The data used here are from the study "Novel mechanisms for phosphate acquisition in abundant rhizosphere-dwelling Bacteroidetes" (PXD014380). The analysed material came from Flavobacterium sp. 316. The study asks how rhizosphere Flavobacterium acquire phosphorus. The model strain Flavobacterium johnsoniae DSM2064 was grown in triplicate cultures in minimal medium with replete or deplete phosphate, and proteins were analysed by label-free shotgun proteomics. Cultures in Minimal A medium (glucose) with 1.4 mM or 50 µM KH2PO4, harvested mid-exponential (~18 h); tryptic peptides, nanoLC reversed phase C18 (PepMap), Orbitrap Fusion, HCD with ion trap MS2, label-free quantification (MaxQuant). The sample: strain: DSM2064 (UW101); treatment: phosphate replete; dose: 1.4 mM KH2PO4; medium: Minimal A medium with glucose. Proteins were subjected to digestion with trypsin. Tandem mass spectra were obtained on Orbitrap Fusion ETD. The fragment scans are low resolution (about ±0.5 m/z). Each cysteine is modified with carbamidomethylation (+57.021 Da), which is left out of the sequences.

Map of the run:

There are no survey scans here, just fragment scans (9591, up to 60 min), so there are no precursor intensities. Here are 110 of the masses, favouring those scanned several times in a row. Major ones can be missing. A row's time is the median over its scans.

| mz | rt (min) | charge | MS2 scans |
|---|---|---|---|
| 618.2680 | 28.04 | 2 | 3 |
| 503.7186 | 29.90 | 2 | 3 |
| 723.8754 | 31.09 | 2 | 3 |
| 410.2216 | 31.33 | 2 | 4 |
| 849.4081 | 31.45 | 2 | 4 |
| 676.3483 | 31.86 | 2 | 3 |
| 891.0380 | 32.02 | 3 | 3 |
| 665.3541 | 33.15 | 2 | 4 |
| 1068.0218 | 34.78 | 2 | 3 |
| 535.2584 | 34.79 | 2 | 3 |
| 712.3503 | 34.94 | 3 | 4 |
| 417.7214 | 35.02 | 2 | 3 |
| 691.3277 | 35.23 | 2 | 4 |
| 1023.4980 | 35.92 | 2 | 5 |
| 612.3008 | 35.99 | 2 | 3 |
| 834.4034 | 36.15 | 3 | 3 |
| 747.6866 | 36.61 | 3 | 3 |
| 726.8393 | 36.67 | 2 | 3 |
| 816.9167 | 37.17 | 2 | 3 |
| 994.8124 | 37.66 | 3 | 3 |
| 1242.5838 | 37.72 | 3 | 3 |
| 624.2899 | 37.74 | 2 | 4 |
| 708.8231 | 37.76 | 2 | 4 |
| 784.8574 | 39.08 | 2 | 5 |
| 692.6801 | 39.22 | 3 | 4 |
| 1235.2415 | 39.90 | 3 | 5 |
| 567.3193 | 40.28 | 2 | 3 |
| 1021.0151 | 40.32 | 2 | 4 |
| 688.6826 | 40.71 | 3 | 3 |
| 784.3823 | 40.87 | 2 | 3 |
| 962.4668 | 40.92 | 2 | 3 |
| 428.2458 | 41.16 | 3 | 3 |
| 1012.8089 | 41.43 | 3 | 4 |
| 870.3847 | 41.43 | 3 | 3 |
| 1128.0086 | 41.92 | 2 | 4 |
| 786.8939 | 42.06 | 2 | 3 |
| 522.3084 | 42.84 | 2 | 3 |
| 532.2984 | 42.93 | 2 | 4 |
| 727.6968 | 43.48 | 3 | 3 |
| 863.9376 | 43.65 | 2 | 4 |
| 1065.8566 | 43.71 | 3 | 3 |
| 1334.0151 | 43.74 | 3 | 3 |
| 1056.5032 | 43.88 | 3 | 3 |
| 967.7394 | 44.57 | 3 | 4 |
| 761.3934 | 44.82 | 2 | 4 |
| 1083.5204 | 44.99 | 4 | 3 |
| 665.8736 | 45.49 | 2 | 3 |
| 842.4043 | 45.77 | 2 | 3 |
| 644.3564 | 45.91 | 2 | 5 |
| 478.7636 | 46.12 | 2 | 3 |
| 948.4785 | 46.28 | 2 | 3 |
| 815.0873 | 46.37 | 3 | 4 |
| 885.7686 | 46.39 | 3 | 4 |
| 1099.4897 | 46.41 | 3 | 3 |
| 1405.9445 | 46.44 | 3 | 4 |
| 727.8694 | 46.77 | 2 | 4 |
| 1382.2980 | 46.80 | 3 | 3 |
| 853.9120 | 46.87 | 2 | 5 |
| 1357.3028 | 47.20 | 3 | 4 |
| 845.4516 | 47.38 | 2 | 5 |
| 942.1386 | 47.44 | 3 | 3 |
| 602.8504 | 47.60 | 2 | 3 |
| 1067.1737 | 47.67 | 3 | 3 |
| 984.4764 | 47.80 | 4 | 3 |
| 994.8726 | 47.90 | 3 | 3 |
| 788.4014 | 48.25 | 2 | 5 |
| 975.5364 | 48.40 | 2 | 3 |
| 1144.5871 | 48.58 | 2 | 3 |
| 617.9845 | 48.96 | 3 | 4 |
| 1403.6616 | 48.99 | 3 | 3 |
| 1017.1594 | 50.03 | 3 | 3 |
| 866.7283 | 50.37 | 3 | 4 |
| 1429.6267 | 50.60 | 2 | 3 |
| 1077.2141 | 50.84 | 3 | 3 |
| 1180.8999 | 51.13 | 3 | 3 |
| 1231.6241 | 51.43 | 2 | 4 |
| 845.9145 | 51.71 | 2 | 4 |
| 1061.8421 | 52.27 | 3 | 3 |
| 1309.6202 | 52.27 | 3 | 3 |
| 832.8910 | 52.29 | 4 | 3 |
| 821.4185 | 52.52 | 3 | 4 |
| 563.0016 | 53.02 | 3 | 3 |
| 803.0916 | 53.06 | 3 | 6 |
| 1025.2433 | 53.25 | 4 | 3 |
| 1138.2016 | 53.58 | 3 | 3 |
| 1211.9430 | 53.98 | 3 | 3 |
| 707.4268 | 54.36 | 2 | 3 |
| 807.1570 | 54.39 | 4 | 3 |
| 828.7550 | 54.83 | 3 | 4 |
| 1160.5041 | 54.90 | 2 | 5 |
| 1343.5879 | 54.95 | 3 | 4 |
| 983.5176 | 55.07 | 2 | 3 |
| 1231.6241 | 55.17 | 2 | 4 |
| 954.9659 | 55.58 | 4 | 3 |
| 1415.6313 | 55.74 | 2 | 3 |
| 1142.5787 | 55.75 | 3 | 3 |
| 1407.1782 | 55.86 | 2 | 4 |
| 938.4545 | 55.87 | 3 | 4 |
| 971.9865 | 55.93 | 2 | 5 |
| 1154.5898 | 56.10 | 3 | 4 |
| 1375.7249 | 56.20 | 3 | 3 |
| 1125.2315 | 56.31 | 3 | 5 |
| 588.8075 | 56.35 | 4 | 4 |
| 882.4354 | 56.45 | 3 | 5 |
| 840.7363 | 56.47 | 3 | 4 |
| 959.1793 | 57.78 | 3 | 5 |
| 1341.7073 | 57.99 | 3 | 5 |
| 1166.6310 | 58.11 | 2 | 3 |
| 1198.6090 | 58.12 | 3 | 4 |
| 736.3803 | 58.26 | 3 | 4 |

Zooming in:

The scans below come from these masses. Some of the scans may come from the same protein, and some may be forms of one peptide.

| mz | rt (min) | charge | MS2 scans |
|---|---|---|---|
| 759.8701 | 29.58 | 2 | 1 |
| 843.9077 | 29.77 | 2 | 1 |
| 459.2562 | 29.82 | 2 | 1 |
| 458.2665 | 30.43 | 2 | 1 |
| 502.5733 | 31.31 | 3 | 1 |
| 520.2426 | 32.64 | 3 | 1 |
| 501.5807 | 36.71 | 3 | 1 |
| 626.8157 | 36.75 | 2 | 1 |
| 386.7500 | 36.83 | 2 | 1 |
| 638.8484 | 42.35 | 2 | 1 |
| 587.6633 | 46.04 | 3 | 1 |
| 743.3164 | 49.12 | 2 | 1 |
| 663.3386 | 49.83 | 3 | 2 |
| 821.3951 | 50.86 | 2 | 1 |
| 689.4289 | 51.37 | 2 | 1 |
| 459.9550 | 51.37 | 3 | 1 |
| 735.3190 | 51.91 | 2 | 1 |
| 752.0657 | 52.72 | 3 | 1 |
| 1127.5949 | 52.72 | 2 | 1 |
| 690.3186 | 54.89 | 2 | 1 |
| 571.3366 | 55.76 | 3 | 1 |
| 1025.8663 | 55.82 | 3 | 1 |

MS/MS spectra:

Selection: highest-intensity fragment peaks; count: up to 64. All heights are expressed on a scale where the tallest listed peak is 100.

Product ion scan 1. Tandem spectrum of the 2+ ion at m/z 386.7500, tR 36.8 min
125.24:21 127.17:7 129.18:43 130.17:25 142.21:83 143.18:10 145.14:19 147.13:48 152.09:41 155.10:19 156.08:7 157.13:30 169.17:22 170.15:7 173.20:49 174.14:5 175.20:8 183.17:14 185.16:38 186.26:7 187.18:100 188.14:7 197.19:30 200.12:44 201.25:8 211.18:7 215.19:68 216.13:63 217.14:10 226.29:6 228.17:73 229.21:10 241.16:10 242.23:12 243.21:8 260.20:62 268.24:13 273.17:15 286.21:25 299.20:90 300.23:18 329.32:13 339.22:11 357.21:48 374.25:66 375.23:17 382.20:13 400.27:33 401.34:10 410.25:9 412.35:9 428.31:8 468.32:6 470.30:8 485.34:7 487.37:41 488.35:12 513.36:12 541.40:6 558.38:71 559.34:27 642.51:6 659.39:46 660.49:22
Explained peaks: {"y1-H2O": 129.18, "y1": 147.13, "a2": 187.18, "b2-H2O": 197.19, "b2": 215.19, "y2-H2O": 242.23, "y2": 260.20, "b3-H2O": 268.24, "b3": 286.21, "y3": 374.25, "y3 isotope": 375.23, "y4-NH3": 470.30, "a5": 485.34, "y4": 487.37, "y4 isotope": 488.35, "b5": 513.36, "y5-NH3": 541.40, "y5": 558.38, "y5 isotope": 559.34, "y6-NH3": 642.51, "y6": 659.39, "y6 isotope": 660.49}
Matches:
#1 LTALNLK, secure, 99%
Protein: Por secretion system C-terminal sorting domain-containing protein (SAMN02927916_0729, A0ABY0L9C1, Flavobacterium anhuiense)

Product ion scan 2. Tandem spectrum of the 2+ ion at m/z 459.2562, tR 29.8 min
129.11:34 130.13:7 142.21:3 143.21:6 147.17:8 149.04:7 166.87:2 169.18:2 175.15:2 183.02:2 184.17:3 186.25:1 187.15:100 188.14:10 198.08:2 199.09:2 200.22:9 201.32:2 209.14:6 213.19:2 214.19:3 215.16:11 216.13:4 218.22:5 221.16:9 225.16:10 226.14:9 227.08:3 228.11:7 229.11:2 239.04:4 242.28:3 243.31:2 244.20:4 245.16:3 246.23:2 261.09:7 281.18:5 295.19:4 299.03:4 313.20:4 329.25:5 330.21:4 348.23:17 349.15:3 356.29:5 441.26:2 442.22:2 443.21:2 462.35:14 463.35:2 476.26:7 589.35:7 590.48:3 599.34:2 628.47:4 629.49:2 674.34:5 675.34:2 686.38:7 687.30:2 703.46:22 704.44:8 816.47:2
Explained peaks: {"y1-H2O": 129.11, "y1": 147.17, "a2": 187.15, "b2": 215.16, "y2-NH3": 244.20, "y2": 261.09, "b3": 329.25, "y3": 348.23, "y4": 476.26, "y5": 589.35, "y5 isotope": 590.48, "y6-NH3": 686.38, "y6-NH3 isotope": 687.30, "y6": 703.46, "y6 isotope": 704.44, "y7": 816.47}
Matches:
#1 TLNLQSNK, secure, 99%
Protein: Leucine-rich repeat-containing protein (NU08_4541, A0A444VS38, Flavobacterium anhuiense)

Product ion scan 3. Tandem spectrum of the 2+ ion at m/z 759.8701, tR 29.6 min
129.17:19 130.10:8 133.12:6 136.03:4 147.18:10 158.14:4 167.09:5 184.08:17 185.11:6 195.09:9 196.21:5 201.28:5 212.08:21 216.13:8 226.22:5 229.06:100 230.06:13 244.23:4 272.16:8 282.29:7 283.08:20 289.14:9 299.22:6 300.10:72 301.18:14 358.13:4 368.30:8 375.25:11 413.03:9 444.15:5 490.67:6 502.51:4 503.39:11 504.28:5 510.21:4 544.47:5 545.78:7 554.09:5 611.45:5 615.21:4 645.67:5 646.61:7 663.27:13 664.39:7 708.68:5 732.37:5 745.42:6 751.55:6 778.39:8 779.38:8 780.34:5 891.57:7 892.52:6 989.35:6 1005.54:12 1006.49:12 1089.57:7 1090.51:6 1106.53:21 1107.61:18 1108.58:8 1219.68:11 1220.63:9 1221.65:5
Explained peaks: {"y1-H2O": 129.17, "y1": 147.18, "a2": 201.28, "b2-NH3": 212.08, "b2": 229.06, "y2-NH3": 244.23, "a3": 272.16, "b3-H2O": 282.29, "b3-NH3": 283.08, "b3": 300.10, "y3-NH3": 358.13, "y3": 375.25, "b4": 413.03, "y4": 503.39, "b6-NH3": 611.45, "y5": 663.27, "y5 isotope": 664.39, "y6": 778.39, "y7": 891.57, "y8": 1005.54, "y9-NH3": 1089.57, "y9": 1106.53, "y9 isotope": 1107.61, "y10": 1219.68, "y10 isotope": 1220.63}
Matches:
#1 NNALTNLDCKNNK, secure, 99%
Protein: Por secretion system C-terminal sorting domain-containing protein (SAMN02927916_0729, A0ABY0L9C1, Flavobacterium anhuiense)

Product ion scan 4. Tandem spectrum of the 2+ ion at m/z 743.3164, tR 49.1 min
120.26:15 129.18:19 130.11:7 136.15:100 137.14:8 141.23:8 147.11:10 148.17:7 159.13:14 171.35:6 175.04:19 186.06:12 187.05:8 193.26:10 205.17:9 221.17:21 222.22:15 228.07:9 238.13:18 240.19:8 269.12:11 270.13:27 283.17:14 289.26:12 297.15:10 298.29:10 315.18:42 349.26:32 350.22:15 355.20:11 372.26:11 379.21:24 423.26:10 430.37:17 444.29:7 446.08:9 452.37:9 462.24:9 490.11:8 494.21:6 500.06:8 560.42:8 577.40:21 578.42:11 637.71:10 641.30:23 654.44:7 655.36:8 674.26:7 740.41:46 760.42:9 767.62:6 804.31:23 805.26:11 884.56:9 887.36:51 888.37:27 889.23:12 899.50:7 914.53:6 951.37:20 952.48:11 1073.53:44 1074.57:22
Explained peaks: {"immonium F": 120.26, "immonium W": 159.13, "y1": 175.04, "a2": 193.26, "b2": 221.17, "b3": 349.26, "y3": 379.21, "y4": 494.21, "y8-H2O++": 560.42, "y5": 641.30, "a5": 654.44, "y6": 804.31, "y6 isotope": 805.26, "y7": 951.37, "y7 isotope": 952.48}
Matches:
#1 YGQWFYFDGM[Oxidation]R, secure, 99%
Protein: Phage-related baseplate assembly protein (BB050_00934, A0AAC9GID8, Flavobacterium anhuiense)

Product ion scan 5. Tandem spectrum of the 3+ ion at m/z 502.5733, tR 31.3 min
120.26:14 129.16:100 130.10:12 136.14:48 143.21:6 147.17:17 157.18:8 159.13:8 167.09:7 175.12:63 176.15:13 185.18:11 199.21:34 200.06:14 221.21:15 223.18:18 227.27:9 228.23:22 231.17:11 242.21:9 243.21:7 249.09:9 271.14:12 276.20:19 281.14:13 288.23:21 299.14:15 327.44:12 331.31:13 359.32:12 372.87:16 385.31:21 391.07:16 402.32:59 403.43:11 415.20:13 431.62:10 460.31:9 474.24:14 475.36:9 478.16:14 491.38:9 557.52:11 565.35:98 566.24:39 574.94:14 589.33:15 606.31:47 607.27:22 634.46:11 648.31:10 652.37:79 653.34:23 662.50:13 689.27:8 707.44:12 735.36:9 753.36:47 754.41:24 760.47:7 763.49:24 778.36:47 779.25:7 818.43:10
Explained peaks: {"immonium Y": 136.14, "y1-H2O": 157.18, "y1": 175.12, "b2": 276.20, "y2": 288.23, "y3": 402.32, "y3 isotope": 403.43, "b4-NH3": 474.24, "b4": 491.38, "y4": 565.35, "y4 isotope": 566.24, "b5-NH3": 589.33, "b5": 606.31, "b5 isotope": 607.27, "y5": 652.37, "y5 isotope": 653.34, "y11++": 689.27, "b6-H2O or y6-H2O": 735.36, "b6 or y6": 753.36}
Matches:
#1 KFTNDM[Oxidation]TSYNLR, secure, 99%
Protein: TonB-dependent receptor, plug (NU08_2201, A0A444VYC0, Flavobacterium anhuiense)

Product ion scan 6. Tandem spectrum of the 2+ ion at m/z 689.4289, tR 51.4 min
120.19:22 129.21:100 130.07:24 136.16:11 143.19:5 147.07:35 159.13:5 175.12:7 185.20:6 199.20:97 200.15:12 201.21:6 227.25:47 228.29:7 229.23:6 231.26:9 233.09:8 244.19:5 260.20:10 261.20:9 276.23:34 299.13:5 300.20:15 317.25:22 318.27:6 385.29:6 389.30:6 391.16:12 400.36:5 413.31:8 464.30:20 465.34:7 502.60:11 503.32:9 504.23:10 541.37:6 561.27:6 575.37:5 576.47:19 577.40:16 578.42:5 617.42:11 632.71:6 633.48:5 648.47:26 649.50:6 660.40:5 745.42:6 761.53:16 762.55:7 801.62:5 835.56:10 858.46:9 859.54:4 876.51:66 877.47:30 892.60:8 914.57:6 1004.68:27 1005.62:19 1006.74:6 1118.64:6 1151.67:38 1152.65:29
Explained peaks: {"immonium F": 120.19, "y1-H2O": 129.21, "y1": 147.07, "a2": 199.20, "b2": 227.25, "y2": 260.20, "y3-NH3": 300.20, "y3": 317.25, "y4": 464.30, "y4 isotope": 465.34, "y10++": 576.47, "y5": 577.40, "y5 isotope": 578.42, "b5": 617.42, "y6": 648.47, "y6 isotope": 649.50, "y7": 761.53, "y7 isotope": 762.55, "b7": 801.62, "y8-H2O": 858.46, "y8": 876.51, "y8 isotope": 877.47, "b8": 914.57, "y9": 1004.68, "y9 isotope": 1005.62, "b10": 1118.64, "y10": 1151.67, "y10 isotope": 1152.65}
Matches:
#1 LIFKDIALFGIK, secure, 99%
Protein: Leucine-rich repeat-containing protein (NU08_4541, A0A444VS38, Flavobacterium anhuiense)

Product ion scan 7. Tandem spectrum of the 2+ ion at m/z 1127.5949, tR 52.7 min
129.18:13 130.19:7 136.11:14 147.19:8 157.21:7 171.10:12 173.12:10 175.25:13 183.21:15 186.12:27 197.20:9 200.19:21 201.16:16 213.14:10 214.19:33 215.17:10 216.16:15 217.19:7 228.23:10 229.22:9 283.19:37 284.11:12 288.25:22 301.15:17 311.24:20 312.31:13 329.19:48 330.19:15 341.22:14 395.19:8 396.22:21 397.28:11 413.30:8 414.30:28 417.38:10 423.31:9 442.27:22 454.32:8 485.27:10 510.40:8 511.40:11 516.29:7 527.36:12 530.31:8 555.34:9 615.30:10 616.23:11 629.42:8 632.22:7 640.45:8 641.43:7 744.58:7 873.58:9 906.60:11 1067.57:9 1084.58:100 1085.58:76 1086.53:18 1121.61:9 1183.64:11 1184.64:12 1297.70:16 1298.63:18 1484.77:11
Explained peaks: {"y1-H2O": 157.21, "y1": 175.25, "b2-H2O": 197.20, "b2": 215.17, "y2": 288.25, "a3": 301.15, "b3-H2O": 311.24, "b3": 329.19, "a4": 414.30, "y3": 417.38, "b4": 442.27, "a5": 527.36, "y4": 530.31, "b5": 555.34, "y11-H2O++": 640.45, "y7": 873.58, "y9-NH3": 1067.57, "y9": 1084.58, "y9 isotope": 1085.58, "y10": 1183.64, "y11": 1297.70}
Matches:
#1 LTNILSEWNVPNNQTLELR, secure, 99%
Protein: Leucine-rich repeat-containing protein (NU08_4541, A0A444VS38, Flavobacterium anhuiense)

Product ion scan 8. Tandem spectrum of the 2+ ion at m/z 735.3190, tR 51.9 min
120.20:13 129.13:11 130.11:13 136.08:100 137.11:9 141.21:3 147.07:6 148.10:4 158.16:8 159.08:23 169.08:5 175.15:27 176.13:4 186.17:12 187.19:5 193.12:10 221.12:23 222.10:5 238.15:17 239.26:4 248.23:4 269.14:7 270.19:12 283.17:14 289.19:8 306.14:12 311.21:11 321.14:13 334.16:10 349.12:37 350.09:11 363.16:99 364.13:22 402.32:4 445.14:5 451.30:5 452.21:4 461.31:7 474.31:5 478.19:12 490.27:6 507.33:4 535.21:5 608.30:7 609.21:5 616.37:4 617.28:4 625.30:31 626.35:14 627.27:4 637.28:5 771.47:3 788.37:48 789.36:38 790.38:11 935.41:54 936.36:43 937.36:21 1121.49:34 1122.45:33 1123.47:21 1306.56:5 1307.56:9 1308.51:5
Against scan 4, the neutral mass is about 15.99 Da lighter. The peaks in common include scan 4's b2, b3 and y1. Shifted by that mass: that scan's y3 to 363.16, y4 to 478.19, y5 to 625.30, y6 to 788.37, y7 to 935.41.
Explained peaks: {"immonium F": 120.20, "y1-NH3": 158.16, "immonium W": 159.08, "y1": 175.15, "a2": 193.12, "b2": 221.12, "y2-NH3": 289.19, "y2": 306.14, "a3": 321.14, "b3": 349.12, "b3 isotope": 350.09, "y3": 363.16, "y3 isotope": 364.13, "y4-NH3": 461.31, "y4": 478.19, "a4": 507.33, "b4": 535.21, "y5-NH3": 608.30, "y9-H2O++": 616.37, "y5": 625.30, "y5 isotope": 626.35, "y6": 788.37, "y7": 935.41, "y8": 1121.49, "y10": 1306.56}
Matches:
#1 YGQWFYFDGMR, secure, 99%
Protein: Phage-related baseplate assembly protein (BB050_00934, A0AAC9GID8, Flavobacterium anhuiense)

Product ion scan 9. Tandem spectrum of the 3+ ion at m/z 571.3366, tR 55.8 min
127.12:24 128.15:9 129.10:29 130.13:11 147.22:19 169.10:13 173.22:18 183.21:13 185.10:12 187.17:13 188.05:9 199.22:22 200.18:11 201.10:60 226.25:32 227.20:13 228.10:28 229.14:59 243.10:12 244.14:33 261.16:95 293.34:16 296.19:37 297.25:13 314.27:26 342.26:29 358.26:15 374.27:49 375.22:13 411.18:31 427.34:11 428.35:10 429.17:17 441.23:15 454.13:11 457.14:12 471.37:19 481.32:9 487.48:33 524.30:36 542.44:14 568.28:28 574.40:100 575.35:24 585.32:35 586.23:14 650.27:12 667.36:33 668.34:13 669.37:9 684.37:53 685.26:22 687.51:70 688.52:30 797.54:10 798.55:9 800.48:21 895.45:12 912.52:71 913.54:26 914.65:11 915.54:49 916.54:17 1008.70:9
Explained peaks: {"y1-H2O": 129.10, "y1": 147.22, "b2": 244.14, "y2": 261.16, "b5++": 293.34, "b3": 358.26, "y3": 374.27, "y3 isotope": 375.22, "b4": 471.37, "y4": 487.48, "b5-NH3": 568.28, "y5": 574.40, "y5 isotope": 575.35, "b5": 585.32, "b5 isotope": 586.23, "b6-NH3": 667.36, "b6-NH3 isotope": 668.34, "b6": 684.37, "b6 isotope": 685.26, "y6": 687.51, "y6 isotope": 688.52, "b7": 797.54, "y7": 800.48, "b8": 912.52, "b8 isotope": 913.54, "y8": 915.54, "y8 isotope": 916.54}
Matches:
#1 DKNLNVLDIISLINK, secure, 99%
Protein: Leucine-rich repeat-containing protein (NU08_4541, A0A444VS38, Flavobacterium anhuiense)

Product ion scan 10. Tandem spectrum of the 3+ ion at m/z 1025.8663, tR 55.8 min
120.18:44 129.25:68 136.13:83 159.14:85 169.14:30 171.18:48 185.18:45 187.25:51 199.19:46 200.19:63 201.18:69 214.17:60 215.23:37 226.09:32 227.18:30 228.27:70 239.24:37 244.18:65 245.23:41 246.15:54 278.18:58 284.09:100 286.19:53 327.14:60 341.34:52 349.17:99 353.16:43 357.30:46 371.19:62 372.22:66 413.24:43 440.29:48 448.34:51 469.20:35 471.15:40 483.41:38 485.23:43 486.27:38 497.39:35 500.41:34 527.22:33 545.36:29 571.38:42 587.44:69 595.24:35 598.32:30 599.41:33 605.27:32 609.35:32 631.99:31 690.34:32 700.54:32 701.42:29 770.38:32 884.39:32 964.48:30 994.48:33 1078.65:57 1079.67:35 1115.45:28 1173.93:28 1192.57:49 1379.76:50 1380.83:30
Explained peaks: {"immonium Y": 136.13, "a2": 159.14, "b2-H2O": 169.14, "y2": 244.18, "b3-H2O": 284.09, "b4-H2O": 371.19, "y3": 372.22, "b5-H2O": 485.23, "y4": 500.41, "y5": 587.44, "b6-H2O": 598.32, "y6": 700.54, "y8": 964.48, "y9": 1078.65, "y9 isotope": 1079.67, "y12": 1379.76, "y12 isotope": 1380.83}
Matches:
#1 EGDSNLDGIVNILDIQSTLNYTLSQKPK, probable, 90%
Protein: Leucine-rich repeat-containing protein (NU08_4541, A0A444VS38, Flavobacterium anhuiense)

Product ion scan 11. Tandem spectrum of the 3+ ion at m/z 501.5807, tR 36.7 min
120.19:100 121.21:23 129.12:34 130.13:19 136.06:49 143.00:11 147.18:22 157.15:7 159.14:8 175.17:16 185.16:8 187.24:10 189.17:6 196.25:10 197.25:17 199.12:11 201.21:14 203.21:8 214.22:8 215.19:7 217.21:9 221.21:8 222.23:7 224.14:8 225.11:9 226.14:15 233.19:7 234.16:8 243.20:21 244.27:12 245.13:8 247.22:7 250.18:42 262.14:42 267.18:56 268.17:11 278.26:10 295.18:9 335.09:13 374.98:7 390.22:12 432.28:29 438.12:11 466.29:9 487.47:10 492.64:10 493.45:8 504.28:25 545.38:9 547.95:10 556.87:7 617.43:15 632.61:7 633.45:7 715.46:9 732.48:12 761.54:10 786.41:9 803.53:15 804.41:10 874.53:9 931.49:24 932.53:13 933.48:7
Explained peaks: {"immonium F": 120.19, "y1-H2O": 129.12, "immonium Y": 136.06, "y1": 147.18, "y2": 262.14, "a2": 267.18, "b2": 295.18, "y3": 390.22, "y9++": 466.29, "y4": 504.28, "y10++": 547.95, "y5": 617.43, "y6": 732.48, "y7-NH3": 786.41, "y7": 803.53, "y8": 874.53, "y9": 931.49, "y9 isotope": 932.53}
Matches:
#1 FFNYGAADINKDK, secure, 99%
Protein: Leucine-rich repeat-containing protein (NU08_4541, A0A444VS38, Flavobacterium anhuiense)

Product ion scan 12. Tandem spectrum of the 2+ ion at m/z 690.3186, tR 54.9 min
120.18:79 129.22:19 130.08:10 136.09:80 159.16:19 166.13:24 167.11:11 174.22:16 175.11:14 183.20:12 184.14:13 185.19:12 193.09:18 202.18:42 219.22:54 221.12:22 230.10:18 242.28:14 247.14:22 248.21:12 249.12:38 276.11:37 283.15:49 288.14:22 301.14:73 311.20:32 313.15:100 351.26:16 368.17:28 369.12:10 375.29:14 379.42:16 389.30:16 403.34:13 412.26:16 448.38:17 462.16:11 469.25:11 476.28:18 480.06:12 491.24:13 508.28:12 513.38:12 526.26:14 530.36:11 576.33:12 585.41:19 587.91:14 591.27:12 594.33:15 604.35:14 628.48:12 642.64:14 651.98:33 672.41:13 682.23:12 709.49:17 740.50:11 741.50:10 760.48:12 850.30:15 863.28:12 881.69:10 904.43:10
Explained peaks: {"immonium F": 120.18, "immonium Y": 136.09, "y1": 166.13, "a2": 174.22, "b2-H2O": 184.14, "b2": 202.18, "b3-H2O": 283.15, "b3": 301.14, "y2": 313.15, "b4": 448.38, "y3": 476.28, "b5": 576.33, "y5": 604.35, "b6-NH3": 672.41, "b9": 904.43}
Matches:
#1 NSVFQLSAGYM[Oxidation]F, secure, 99%
Protein: Outer membrane protein beta-barrel domain-containing protein (BB050_02377, A0AAC9D0F6, Flavobacterium anhuiense)

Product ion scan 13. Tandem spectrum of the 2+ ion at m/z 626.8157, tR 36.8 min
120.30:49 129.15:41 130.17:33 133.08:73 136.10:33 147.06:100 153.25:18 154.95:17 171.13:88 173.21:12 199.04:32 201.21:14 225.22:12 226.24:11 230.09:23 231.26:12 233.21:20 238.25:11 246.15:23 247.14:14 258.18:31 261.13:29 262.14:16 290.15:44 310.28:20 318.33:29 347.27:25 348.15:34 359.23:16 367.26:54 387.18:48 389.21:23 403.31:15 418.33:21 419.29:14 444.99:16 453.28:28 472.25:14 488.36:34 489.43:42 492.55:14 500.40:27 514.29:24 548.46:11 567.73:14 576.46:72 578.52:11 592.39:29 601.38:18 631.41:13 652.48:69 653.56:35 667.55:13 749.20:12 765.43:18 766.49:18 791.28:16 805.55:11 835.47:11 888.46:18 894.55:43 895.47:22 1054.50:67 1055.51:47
Explained peaks: nothing assigned
Matches: none found

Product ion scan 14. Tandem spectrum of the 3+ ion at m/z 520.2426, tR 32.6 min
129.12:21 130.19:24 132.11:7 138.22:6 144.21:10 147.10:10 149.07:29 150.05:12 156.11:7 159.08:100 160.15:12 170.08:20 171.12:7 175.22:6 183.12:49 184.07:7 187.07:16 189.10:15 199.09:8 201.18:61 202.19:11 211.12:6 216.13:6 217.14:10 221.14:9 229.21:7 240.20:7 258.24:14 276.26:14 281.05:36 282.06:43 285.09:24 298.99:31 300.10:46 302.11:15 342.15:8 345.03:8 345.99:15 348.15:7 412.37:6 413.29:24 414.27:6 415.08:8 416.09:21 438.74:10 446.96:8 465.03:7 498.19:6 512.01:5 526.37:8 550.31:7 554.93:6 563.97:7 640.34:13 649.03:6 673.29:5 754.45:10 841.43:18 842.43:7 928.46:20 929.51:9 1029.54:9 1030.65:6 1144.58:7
Explained peaks: {"y1-H2O": 129.12, "y1": 147.10, "immonium W": 159.08, "a2": 201.18, "b2-H2O": 211.12, "b2": 229.21, "y2-H2O": 258.24, "y2": 276.26, "y7-H2O++": 412.37, "y3": 413.29, "y3 isotope": 414.27, "b3": 415.08, "y8++": 465.03, "y4": 526.37, "y10-H2O++": 563.97, "y5": 640.34, "y6": 754.45, "y7": 841.43, "y7 isotope": 842.43, "y8": 928.46, "y8 isotope": 929.51, "y9": 1029.54, "y9 isotope": 1030.65, "y10": 1144.58}
Matches:
#1 EVWDTSSNNLHEK, secure, 99%
Protein: Leucine-rich repeat-containing protein (NU08_4541, A0A444VS38, Flavobacterium anhuiense)

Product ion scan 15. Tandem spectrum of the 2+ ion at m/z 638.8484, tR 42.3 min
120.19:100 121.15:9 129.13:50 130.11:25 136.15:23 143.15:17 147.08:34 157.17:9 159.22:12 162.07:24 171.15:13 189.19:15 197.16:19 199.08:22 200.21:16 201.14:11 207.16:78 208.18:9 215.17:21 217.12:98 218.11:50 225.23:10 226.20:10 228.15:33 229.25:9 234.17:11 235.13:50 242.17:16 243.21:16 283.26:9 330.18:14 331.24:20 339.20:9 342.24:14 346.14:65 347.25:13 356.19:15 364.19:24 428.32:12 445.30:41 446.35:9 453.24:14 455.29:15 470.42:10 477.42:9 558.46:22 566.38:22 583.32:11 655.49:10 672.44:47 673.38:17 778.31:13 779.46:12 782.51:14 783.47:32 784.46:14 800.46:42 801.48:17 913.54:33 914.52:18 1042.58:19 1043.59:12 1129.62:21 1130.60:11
Explained peaks: {"y1-H2O": 129.13, "y1": 147.08, "a2": 207.16, "b2-H2O": 217.12, "b2": 235.13, "y3": 331.24, "b3-H2O": 346.14, "b3": 364.19, "y4": 445.30, "y4 isotope": 446.35, "y5": 558.46, "y6": 672.44, "y6 isotope": 673.38, "y7-NH3": 783.47, "y7-NH3 isotope": 784.46, "y7": 800.46, "y7 isotope": 801.48, "y8": 913.54, "y8 isotope": 914.52, "y9": 1042.58, "y9 isotope": 1043.59, "y10": 1129.62}
Matches:
#1 FSELQNLNLAK, secure, 99%
Protein: a variant or close relative of Leucine-rich repeat-containing protein (NU08_4541, A0A444VS38, Flavobacterium anhuiense)

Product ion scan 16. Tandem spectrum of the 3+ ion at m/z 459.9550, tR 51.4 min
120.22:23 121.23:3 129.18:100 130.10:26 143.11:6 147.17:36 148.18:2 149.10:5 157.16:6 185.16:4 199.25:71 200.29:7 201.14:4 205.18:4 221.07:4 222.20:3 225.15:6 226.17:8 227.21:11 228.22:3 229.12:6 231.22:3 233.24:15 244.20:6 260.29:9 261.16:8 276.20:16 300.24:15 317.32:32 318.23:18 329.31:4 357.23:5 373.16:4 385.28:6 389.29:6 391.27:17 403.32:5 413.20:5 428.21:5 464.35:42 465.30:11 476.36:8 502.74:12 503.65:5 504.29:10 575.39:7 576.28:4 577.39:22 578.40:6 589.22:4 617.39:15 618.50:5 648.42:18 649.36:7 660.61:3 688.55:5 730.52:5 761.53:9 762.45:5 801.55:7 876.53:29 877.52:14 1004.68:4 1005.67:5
Same neutral mass as scan 6, at another charge and at about the same time. The peaks in common include that scan's y2, y3, y4, y5, y6, y7, y8 and y9.
Explained peaks: {"immonium F": 120.22, "y1-H2O": 129.18, "y1": 147.17, "a2": 199.25, "b2": 227.21, "y2": 260.29, "y3-NH3": 300.24, "y3": 317.32, "y4": 464.35, "y4 isotope": 465.30, "y9++": 502.74, "y5": 577.39, "y5 isotope": 578.40, "b5": 617.39, "b5 isotope": 618.50, "y6": 648.42, "y6 isotope": 649.36, "b6": 730.52, "y7": 761.53, "y7 isotope": 762.45, "b7": 801.55, "y8": 876.53, "y8 isotope": 877.52, "y9": 1004.68}
Matches:
#1 LIFKDIALFGIK, secure, 99%
Protein: Leucine-rich repeat-containing protein (NU08_4541, A0A444VS38, Flavobacterium anhuiense)

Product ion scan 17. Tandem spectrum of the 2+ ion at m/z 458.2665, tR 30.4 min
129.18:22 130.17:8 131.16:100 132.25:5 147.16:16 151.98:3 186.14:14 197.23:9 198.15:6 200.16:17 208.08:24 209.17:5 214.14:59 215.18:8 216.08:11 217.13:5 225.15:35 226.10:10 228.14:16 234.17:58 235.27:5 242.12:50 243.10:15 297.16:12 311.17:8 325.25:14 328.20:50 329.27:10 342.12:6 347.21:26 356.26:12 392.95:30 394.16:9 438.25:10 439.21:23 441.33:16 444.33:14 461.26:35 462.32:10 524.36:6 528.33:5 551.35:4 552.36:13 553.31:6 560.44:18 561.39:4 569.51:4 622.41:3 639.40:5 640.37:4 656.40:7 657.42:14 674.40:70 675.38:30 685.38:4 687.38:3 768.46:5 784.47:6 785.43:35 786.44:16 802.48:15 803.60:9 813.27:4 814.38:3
Explained peaks: {"y1-H2O": 129.18, "y1": 147.16, "a2": 214.14, "b2-NH3": 225.15, "y2": 234.17, "b2": 242.12, "a3": 328.20, "y3": 347.21, "b3": 356.26, "b4-NH3": 438.25, "y4": 461.26, "y4 isotope": 462.32, "b5-H2O": 551.35, "b5-NH3": 552.36, "b5-NH3 isotope": 553.31, "y5": 560.44, "y5 isotope": 561.39, "y6-H2O": 656.40, "y6-NH3": 657.42, "y6": 674.40, "y6 isotope": 675.38, "y7-H2O": 784.47, "y7-NH3": 785.43, "y7-NH3 isotope": 786.44, "y7": 802.48, "y7 isotope": 803.60}
Matches:
#1 LQNVNISK, secure, 99%
Protein: Por secretion system C-terminal sorting domain-containing protein (SAMN02927916_0729, A0ABY0L9C1, Flavobacterium anhuiense)

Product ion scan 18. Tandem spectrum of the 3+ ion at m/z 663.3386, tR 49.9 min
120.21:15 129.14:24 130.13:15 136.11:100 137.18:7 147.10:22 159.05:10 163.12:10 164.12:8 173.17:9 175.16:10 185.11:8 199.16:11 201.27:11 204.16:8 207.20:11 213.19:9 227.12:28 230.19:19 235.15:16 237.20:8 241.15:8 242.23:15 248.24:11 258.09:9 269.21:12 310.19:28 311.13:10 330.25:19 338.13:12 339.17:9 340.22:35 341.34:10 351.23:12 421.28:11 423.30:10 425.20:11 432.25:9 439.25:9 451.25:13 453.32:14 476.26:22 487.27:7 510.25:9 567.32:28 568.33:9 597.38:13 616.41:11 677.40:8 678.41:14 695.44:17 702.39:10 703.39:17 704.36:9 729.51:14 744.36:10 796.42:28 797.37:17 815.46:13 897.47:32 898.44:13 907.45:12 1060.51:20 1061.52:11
Explained peaks: {"y1-H2O": 129.14, "immonium Y": 136.11, "y1": 147.10, "a2": 207.20, "b2": 235.15, "y2": 310.19, "b3-H2O": 330.25, "y3-H2O": 421.28, "y3": 439.25, "b4": 476.26, "y4": 510.25, "y5": 567.32, "y5 isotope": 568.33, "y6": 695.44, "b6": 702.39, "y7": 796.42, "y7 isotope": 797.37, "b7": 815.46, "y8": 897.47, "y8 isotope": 898.44, "y9": 1060.51, "y9 isotope": 1061.52}
Matches:
#1 FSIQPELLYTTQGAEYK, secure, 99%
Protein: Outer membrane protein beta-barrel domain-containing protein (BB050_02377, A0AAC9D0F6, Flavobacterium anhuiense)

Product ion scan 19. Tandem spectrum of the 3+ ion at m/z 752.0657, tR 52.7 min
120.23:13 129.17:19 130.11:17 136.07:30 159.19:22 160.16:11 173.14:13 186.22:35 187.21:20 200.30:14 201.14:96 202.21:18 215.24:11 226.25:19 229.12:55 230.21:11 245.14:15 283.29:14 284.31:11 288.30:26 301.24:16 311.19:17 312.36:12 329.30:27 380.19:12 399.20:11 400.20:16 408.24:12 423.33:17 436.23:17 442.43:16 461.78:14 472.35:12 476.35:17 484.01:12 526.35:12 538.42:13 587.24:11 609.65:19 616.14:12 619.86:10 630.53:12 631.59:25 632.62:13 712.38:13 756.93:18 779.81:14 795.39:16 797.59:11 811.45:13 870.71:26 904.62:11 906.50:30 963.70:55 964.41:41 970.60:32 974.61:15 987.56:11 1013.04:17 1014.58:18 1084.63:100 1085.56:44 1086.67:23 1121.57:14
The same neutral mass as scan 7, in a different charge state and at about the same time. The peaks in common include scan 7's b2, b3, b4, y2 and y9.
Explained peaks: {"immonium W": 159.19, "b2": 215.24, "y2": 288.30, "a3": 301.24, "b3-H2O": 311.19, "b3": 329.30, "b4": 442.43, "b5-NH3": 538.42, "y5": 631.59, "y5 isotope": 632.62, "y16++": 963.70, "y8-NH3": 970.60, "y8": 987.56, "y9": 1084.63, "y9 isotope": 1085.56}
Matches:
#1 LTNILSEWNVPNNQTLELR, probable, 90%
Protein: Leucine-rich repeat-containing protein (NU08_4541, A0A444VS38, Flavobacterium anhuiense)

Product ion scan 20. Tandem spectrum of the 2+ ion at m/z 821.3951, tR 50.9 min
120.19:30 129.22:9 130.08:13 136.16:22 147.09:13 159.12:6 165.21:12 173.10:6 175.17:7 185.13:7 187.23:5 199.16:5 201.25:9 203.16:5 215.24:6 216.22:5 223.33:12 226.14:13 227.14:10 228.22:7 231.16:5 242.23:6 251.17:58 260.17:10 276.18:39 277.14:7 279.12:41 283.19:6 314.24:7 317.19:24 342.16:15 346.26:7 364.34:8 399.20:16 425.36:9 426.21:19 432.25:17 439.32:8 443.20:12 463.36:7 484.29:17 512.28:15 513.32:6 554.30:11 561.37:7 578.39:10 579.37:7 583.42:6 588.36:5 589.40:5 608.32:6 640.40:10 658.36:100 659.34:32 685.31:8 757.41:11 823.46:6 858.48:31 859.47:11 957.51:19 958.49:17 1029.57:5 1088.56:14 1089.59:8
Explained peaks: {"immonium F": 120.19, "y1-NH3": 130.08, "immonium Y": 136.16, "y1": 147.09, "y2-H2O": 242.23, "a2": 251.17, "y2": 260.17, "b2": 279.12, "y3": 317.19, "b3": 426.21, "y4": 432.25, "b4": 554.30, "y5": 561.37, "y6-H2O": 640.40, "y6": 658.36, "y6 isotope": 659.34, "b5": 685.31, "y7": 757.41, "y8": 858.48, "y8 isotope": 859.47, "y9": 957.51, "y10": 1088.56, "y10 isotope": 1089.59}
Matches:
#1 DYFQMVTVPEDGIK, secure, 99%
Protein: Leucine-rich repeat-containing protein (NU08_4541, A0A444VS38, Flavobacterium anhuiense)

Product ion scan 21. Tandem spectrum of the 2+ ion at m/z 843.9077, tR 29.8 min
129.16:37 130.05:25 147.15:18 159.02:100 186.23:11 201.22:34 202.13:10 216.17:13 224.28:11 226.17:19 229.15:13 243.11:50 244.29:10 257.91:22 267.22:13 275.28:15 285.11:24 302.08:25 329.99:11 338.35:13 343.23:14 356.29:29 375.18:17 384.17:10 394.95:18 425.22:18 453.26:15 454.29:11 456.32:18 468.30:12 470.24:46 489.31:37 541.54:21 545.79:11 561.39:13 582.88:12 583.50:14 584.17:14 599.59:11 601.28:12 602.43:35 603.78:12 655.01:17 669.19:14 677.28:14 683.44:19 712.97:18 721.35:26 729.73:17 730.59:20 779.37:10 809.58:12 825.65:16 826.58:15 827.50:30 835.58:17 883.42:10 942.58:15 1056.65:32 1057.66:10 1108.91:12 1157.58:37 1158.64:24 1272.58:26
Compared with scan 14, the neutral mass is about 128.09 Da heavier. Recurring here: scan 14's b2 and y1. Shifted by that mass: scan 14's y3 to 541.54 (y4 here), y8 to 1056.65 (y9 here), y9 to 1157.58 (y10 here), y10 to 1272.58 (y11 here).
Explained peaks: {"y1-H2O": 129.16, "y1": 147.15, "immonium W": 159.02, "a2": 201.22, "b2": 229.15, "y2": 275.28, "y4": 541.54, "y13++": 779.37, "y9": 1056.65, "y9 isotope": 1057.66, "y10": 1157.58, "y10 isotope": 1158.64, "y11": 1272.58}
Matches:
#1 EVWDTSSNNLHEKK, secure, 99%
Protein: Leucine-rich repeat-containing protein (NU08_4541, A0A444VS38, Flavobacterium anhuiense)

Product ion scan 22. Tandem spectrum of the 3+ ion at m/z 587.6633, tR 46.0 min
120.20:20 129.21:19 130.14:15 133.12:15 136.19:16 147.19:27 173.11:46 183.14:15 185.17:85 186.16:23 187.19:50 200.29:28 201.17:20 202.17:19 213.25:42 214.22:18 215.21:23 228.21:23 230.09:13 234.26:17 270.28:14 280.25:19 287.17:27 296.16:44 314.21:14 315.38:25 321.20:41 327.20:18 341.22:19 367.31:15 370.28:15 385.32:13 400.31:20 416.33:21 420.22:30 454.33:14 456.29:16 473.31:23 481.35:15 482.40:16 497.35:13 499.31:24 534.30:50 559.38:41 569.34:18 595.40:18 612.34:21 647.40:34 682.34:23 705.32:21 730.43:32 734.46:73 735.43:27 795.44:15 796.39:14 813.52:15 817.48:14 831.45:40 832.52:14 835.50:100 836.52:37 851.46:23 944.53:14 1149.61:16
Explained peaks: {"y1": 147.19, "a2": 185.17, "b2": 213.25, "y2": 234.26, "b3-H2O": 296.16, "b3": 314.21, "y3": 321.20, "b4": 385.32, "y4": 420.22, "b5-H2O": 481.35, "b5": 499.31, "y5": 534.30, "b6-NH3": 595.40, "b6": 612.34, "y6": 647.40, "y7": 734.46, "y7 isotope": 735.43, "b8-H2O": 795.44, "b8": 813.52, "y8-H2O": 817.48, "y16++": 831.45, "y8": 835.50, "y8 isotope": 836.52, "y11": 1149.61}
Matches:
#1 VLTANISNITSLNVSSK, secure, 99%
Protein: Por secretion system C-terminal sorting domain-containing protein (SAMN02927916_0729, A0ABY0L9C1, Flavobacterium anhuiense)

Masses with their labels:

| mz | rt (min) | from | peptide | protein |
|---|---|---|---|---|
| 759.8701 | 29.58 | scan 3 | NNALTNLDCKNNK | Por secretion system C-terminal sorting domain-containing protein (A0ABY0L9C1) |
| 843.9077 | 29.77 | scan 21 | EVWDTSSNNLHEKK | Leucine-rich repeat-containing protein (A0A444VS38) |
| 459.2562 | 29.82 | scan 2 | TLNLQSNK | Leucine-rich repeat-containing protein (A0A444VS38) |
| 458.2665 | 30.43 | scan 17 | LQNVNISK | Por secretion system C-terminal sorting domain-containing protein (A0ABY0L9C1) |
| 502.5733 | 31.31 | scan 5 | KFTNDM[Oxidation]TSYNLR | TonB-dependent receptor, plug (A0A444VYC0) |
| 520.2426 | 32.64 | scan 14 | EVWDTSSNNLHEK | Leucine-rich repeat-containing protein (A0A444VS38) |
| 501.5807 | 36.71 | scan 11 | FFNYGAADINKDK | Leucine-rich repeat-containing protein (A0A444VS38) |
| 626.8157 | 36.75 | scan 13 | unlabelled | - |
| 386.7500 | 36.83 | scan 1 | LTALNLK | Por secretion system C-terminal sorting domain-containing protein (A0ABY0L9C1) |
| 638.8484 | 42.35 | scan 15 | FSELQNLNLAK | a variant or close relative of Leucine-rich repeat-containing protein (A0A444VS38) |
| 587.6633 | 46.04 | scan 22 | VLTANISNITSLNVSSK | Por secretion system C-terminal sorting domain-containing protein (A0ABY0L9C1) |
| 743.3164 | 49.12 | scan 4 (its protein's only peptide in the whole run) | YGQWFYFDGM[Oxidation]R | Phage-related baseplate assembly protein (A0AAC9GID8) (rests on one peptide) |
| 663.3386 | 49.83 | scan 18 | FSIQPELLYTTQGAEYK | Outer membrane protein beta-barrel domain-containing protein (A0AAC9D0F6) |
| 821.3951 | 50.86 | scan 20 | DYFQMVTVPEDGIK | Leucine-rich repeat-containing protein (A0A444VS38) |
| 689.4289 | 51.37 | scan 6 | LIFKDIALFGIK | Leucine-rich repeat-containing protein (A0A444VS38) |
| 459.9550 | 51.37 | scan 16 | LIFKDIALFGIK | Leucine-rich repeat-containing protein (A0A444VS38) |
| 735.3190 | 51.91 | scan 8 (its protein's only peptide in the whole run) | YGQWFYFDGMR | Phage-related baseplate assembly protein (A0AAC9GID8) (rests on one peptide) |
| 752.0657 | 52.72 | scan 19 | LTNILSEWNVPNNQTLELR | Leucine-rich repeat-containing protein (A0A444VS38) |
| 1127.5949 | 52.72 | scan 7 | LTNILSEWNVPNNQTLELR | Leucine-rich repeat-containing protein (A0A444VS38) |
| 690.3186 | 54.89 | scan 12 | NSVFQLSAGYM[Oxidation]F | Outer membrane protein beta-barrel domain-containing protein (A0AAC9D0F6) |
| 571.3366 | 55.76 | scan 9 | DKNLNVLDIISLINK | Leucine-rich repeat-containing protein (A0A444VS38) |
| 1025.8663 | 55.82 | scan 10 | EGDSNLDGIVNILDIQSTLNYTLSQKPK | Leucine-rich repeat-containing protein (A0A444VS38) |

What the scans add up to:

- Scans 1, 3, 17 and 22: 4 peptides of Por secretion system C-terminal sorting domain-containing protein (SAMN02927916_0729, A0ABY0L9C1, Flavobacterium anhuiense). These scans cover residues 551-567, 633-640 and 767-786 of its 1097 residues.
- Scans 2, 6, 7, 9, 10, 11, 14, 15, 16, 19, 20 and 21: 10 peptides of Leucine-rich repeat-containing protein (NU08_4541, A0A444VS38, Flavobacterium anhuiense) or of its close relatives.
- Scans 12 and 18: 2 peptides of Outer membrane protein beta-barrel domain-containing protein (BB050_02377, A0AAC9D0F6, Flavobacterium anhuiense). These scans cover residues 69-85 and 175-186 of its 186 residues.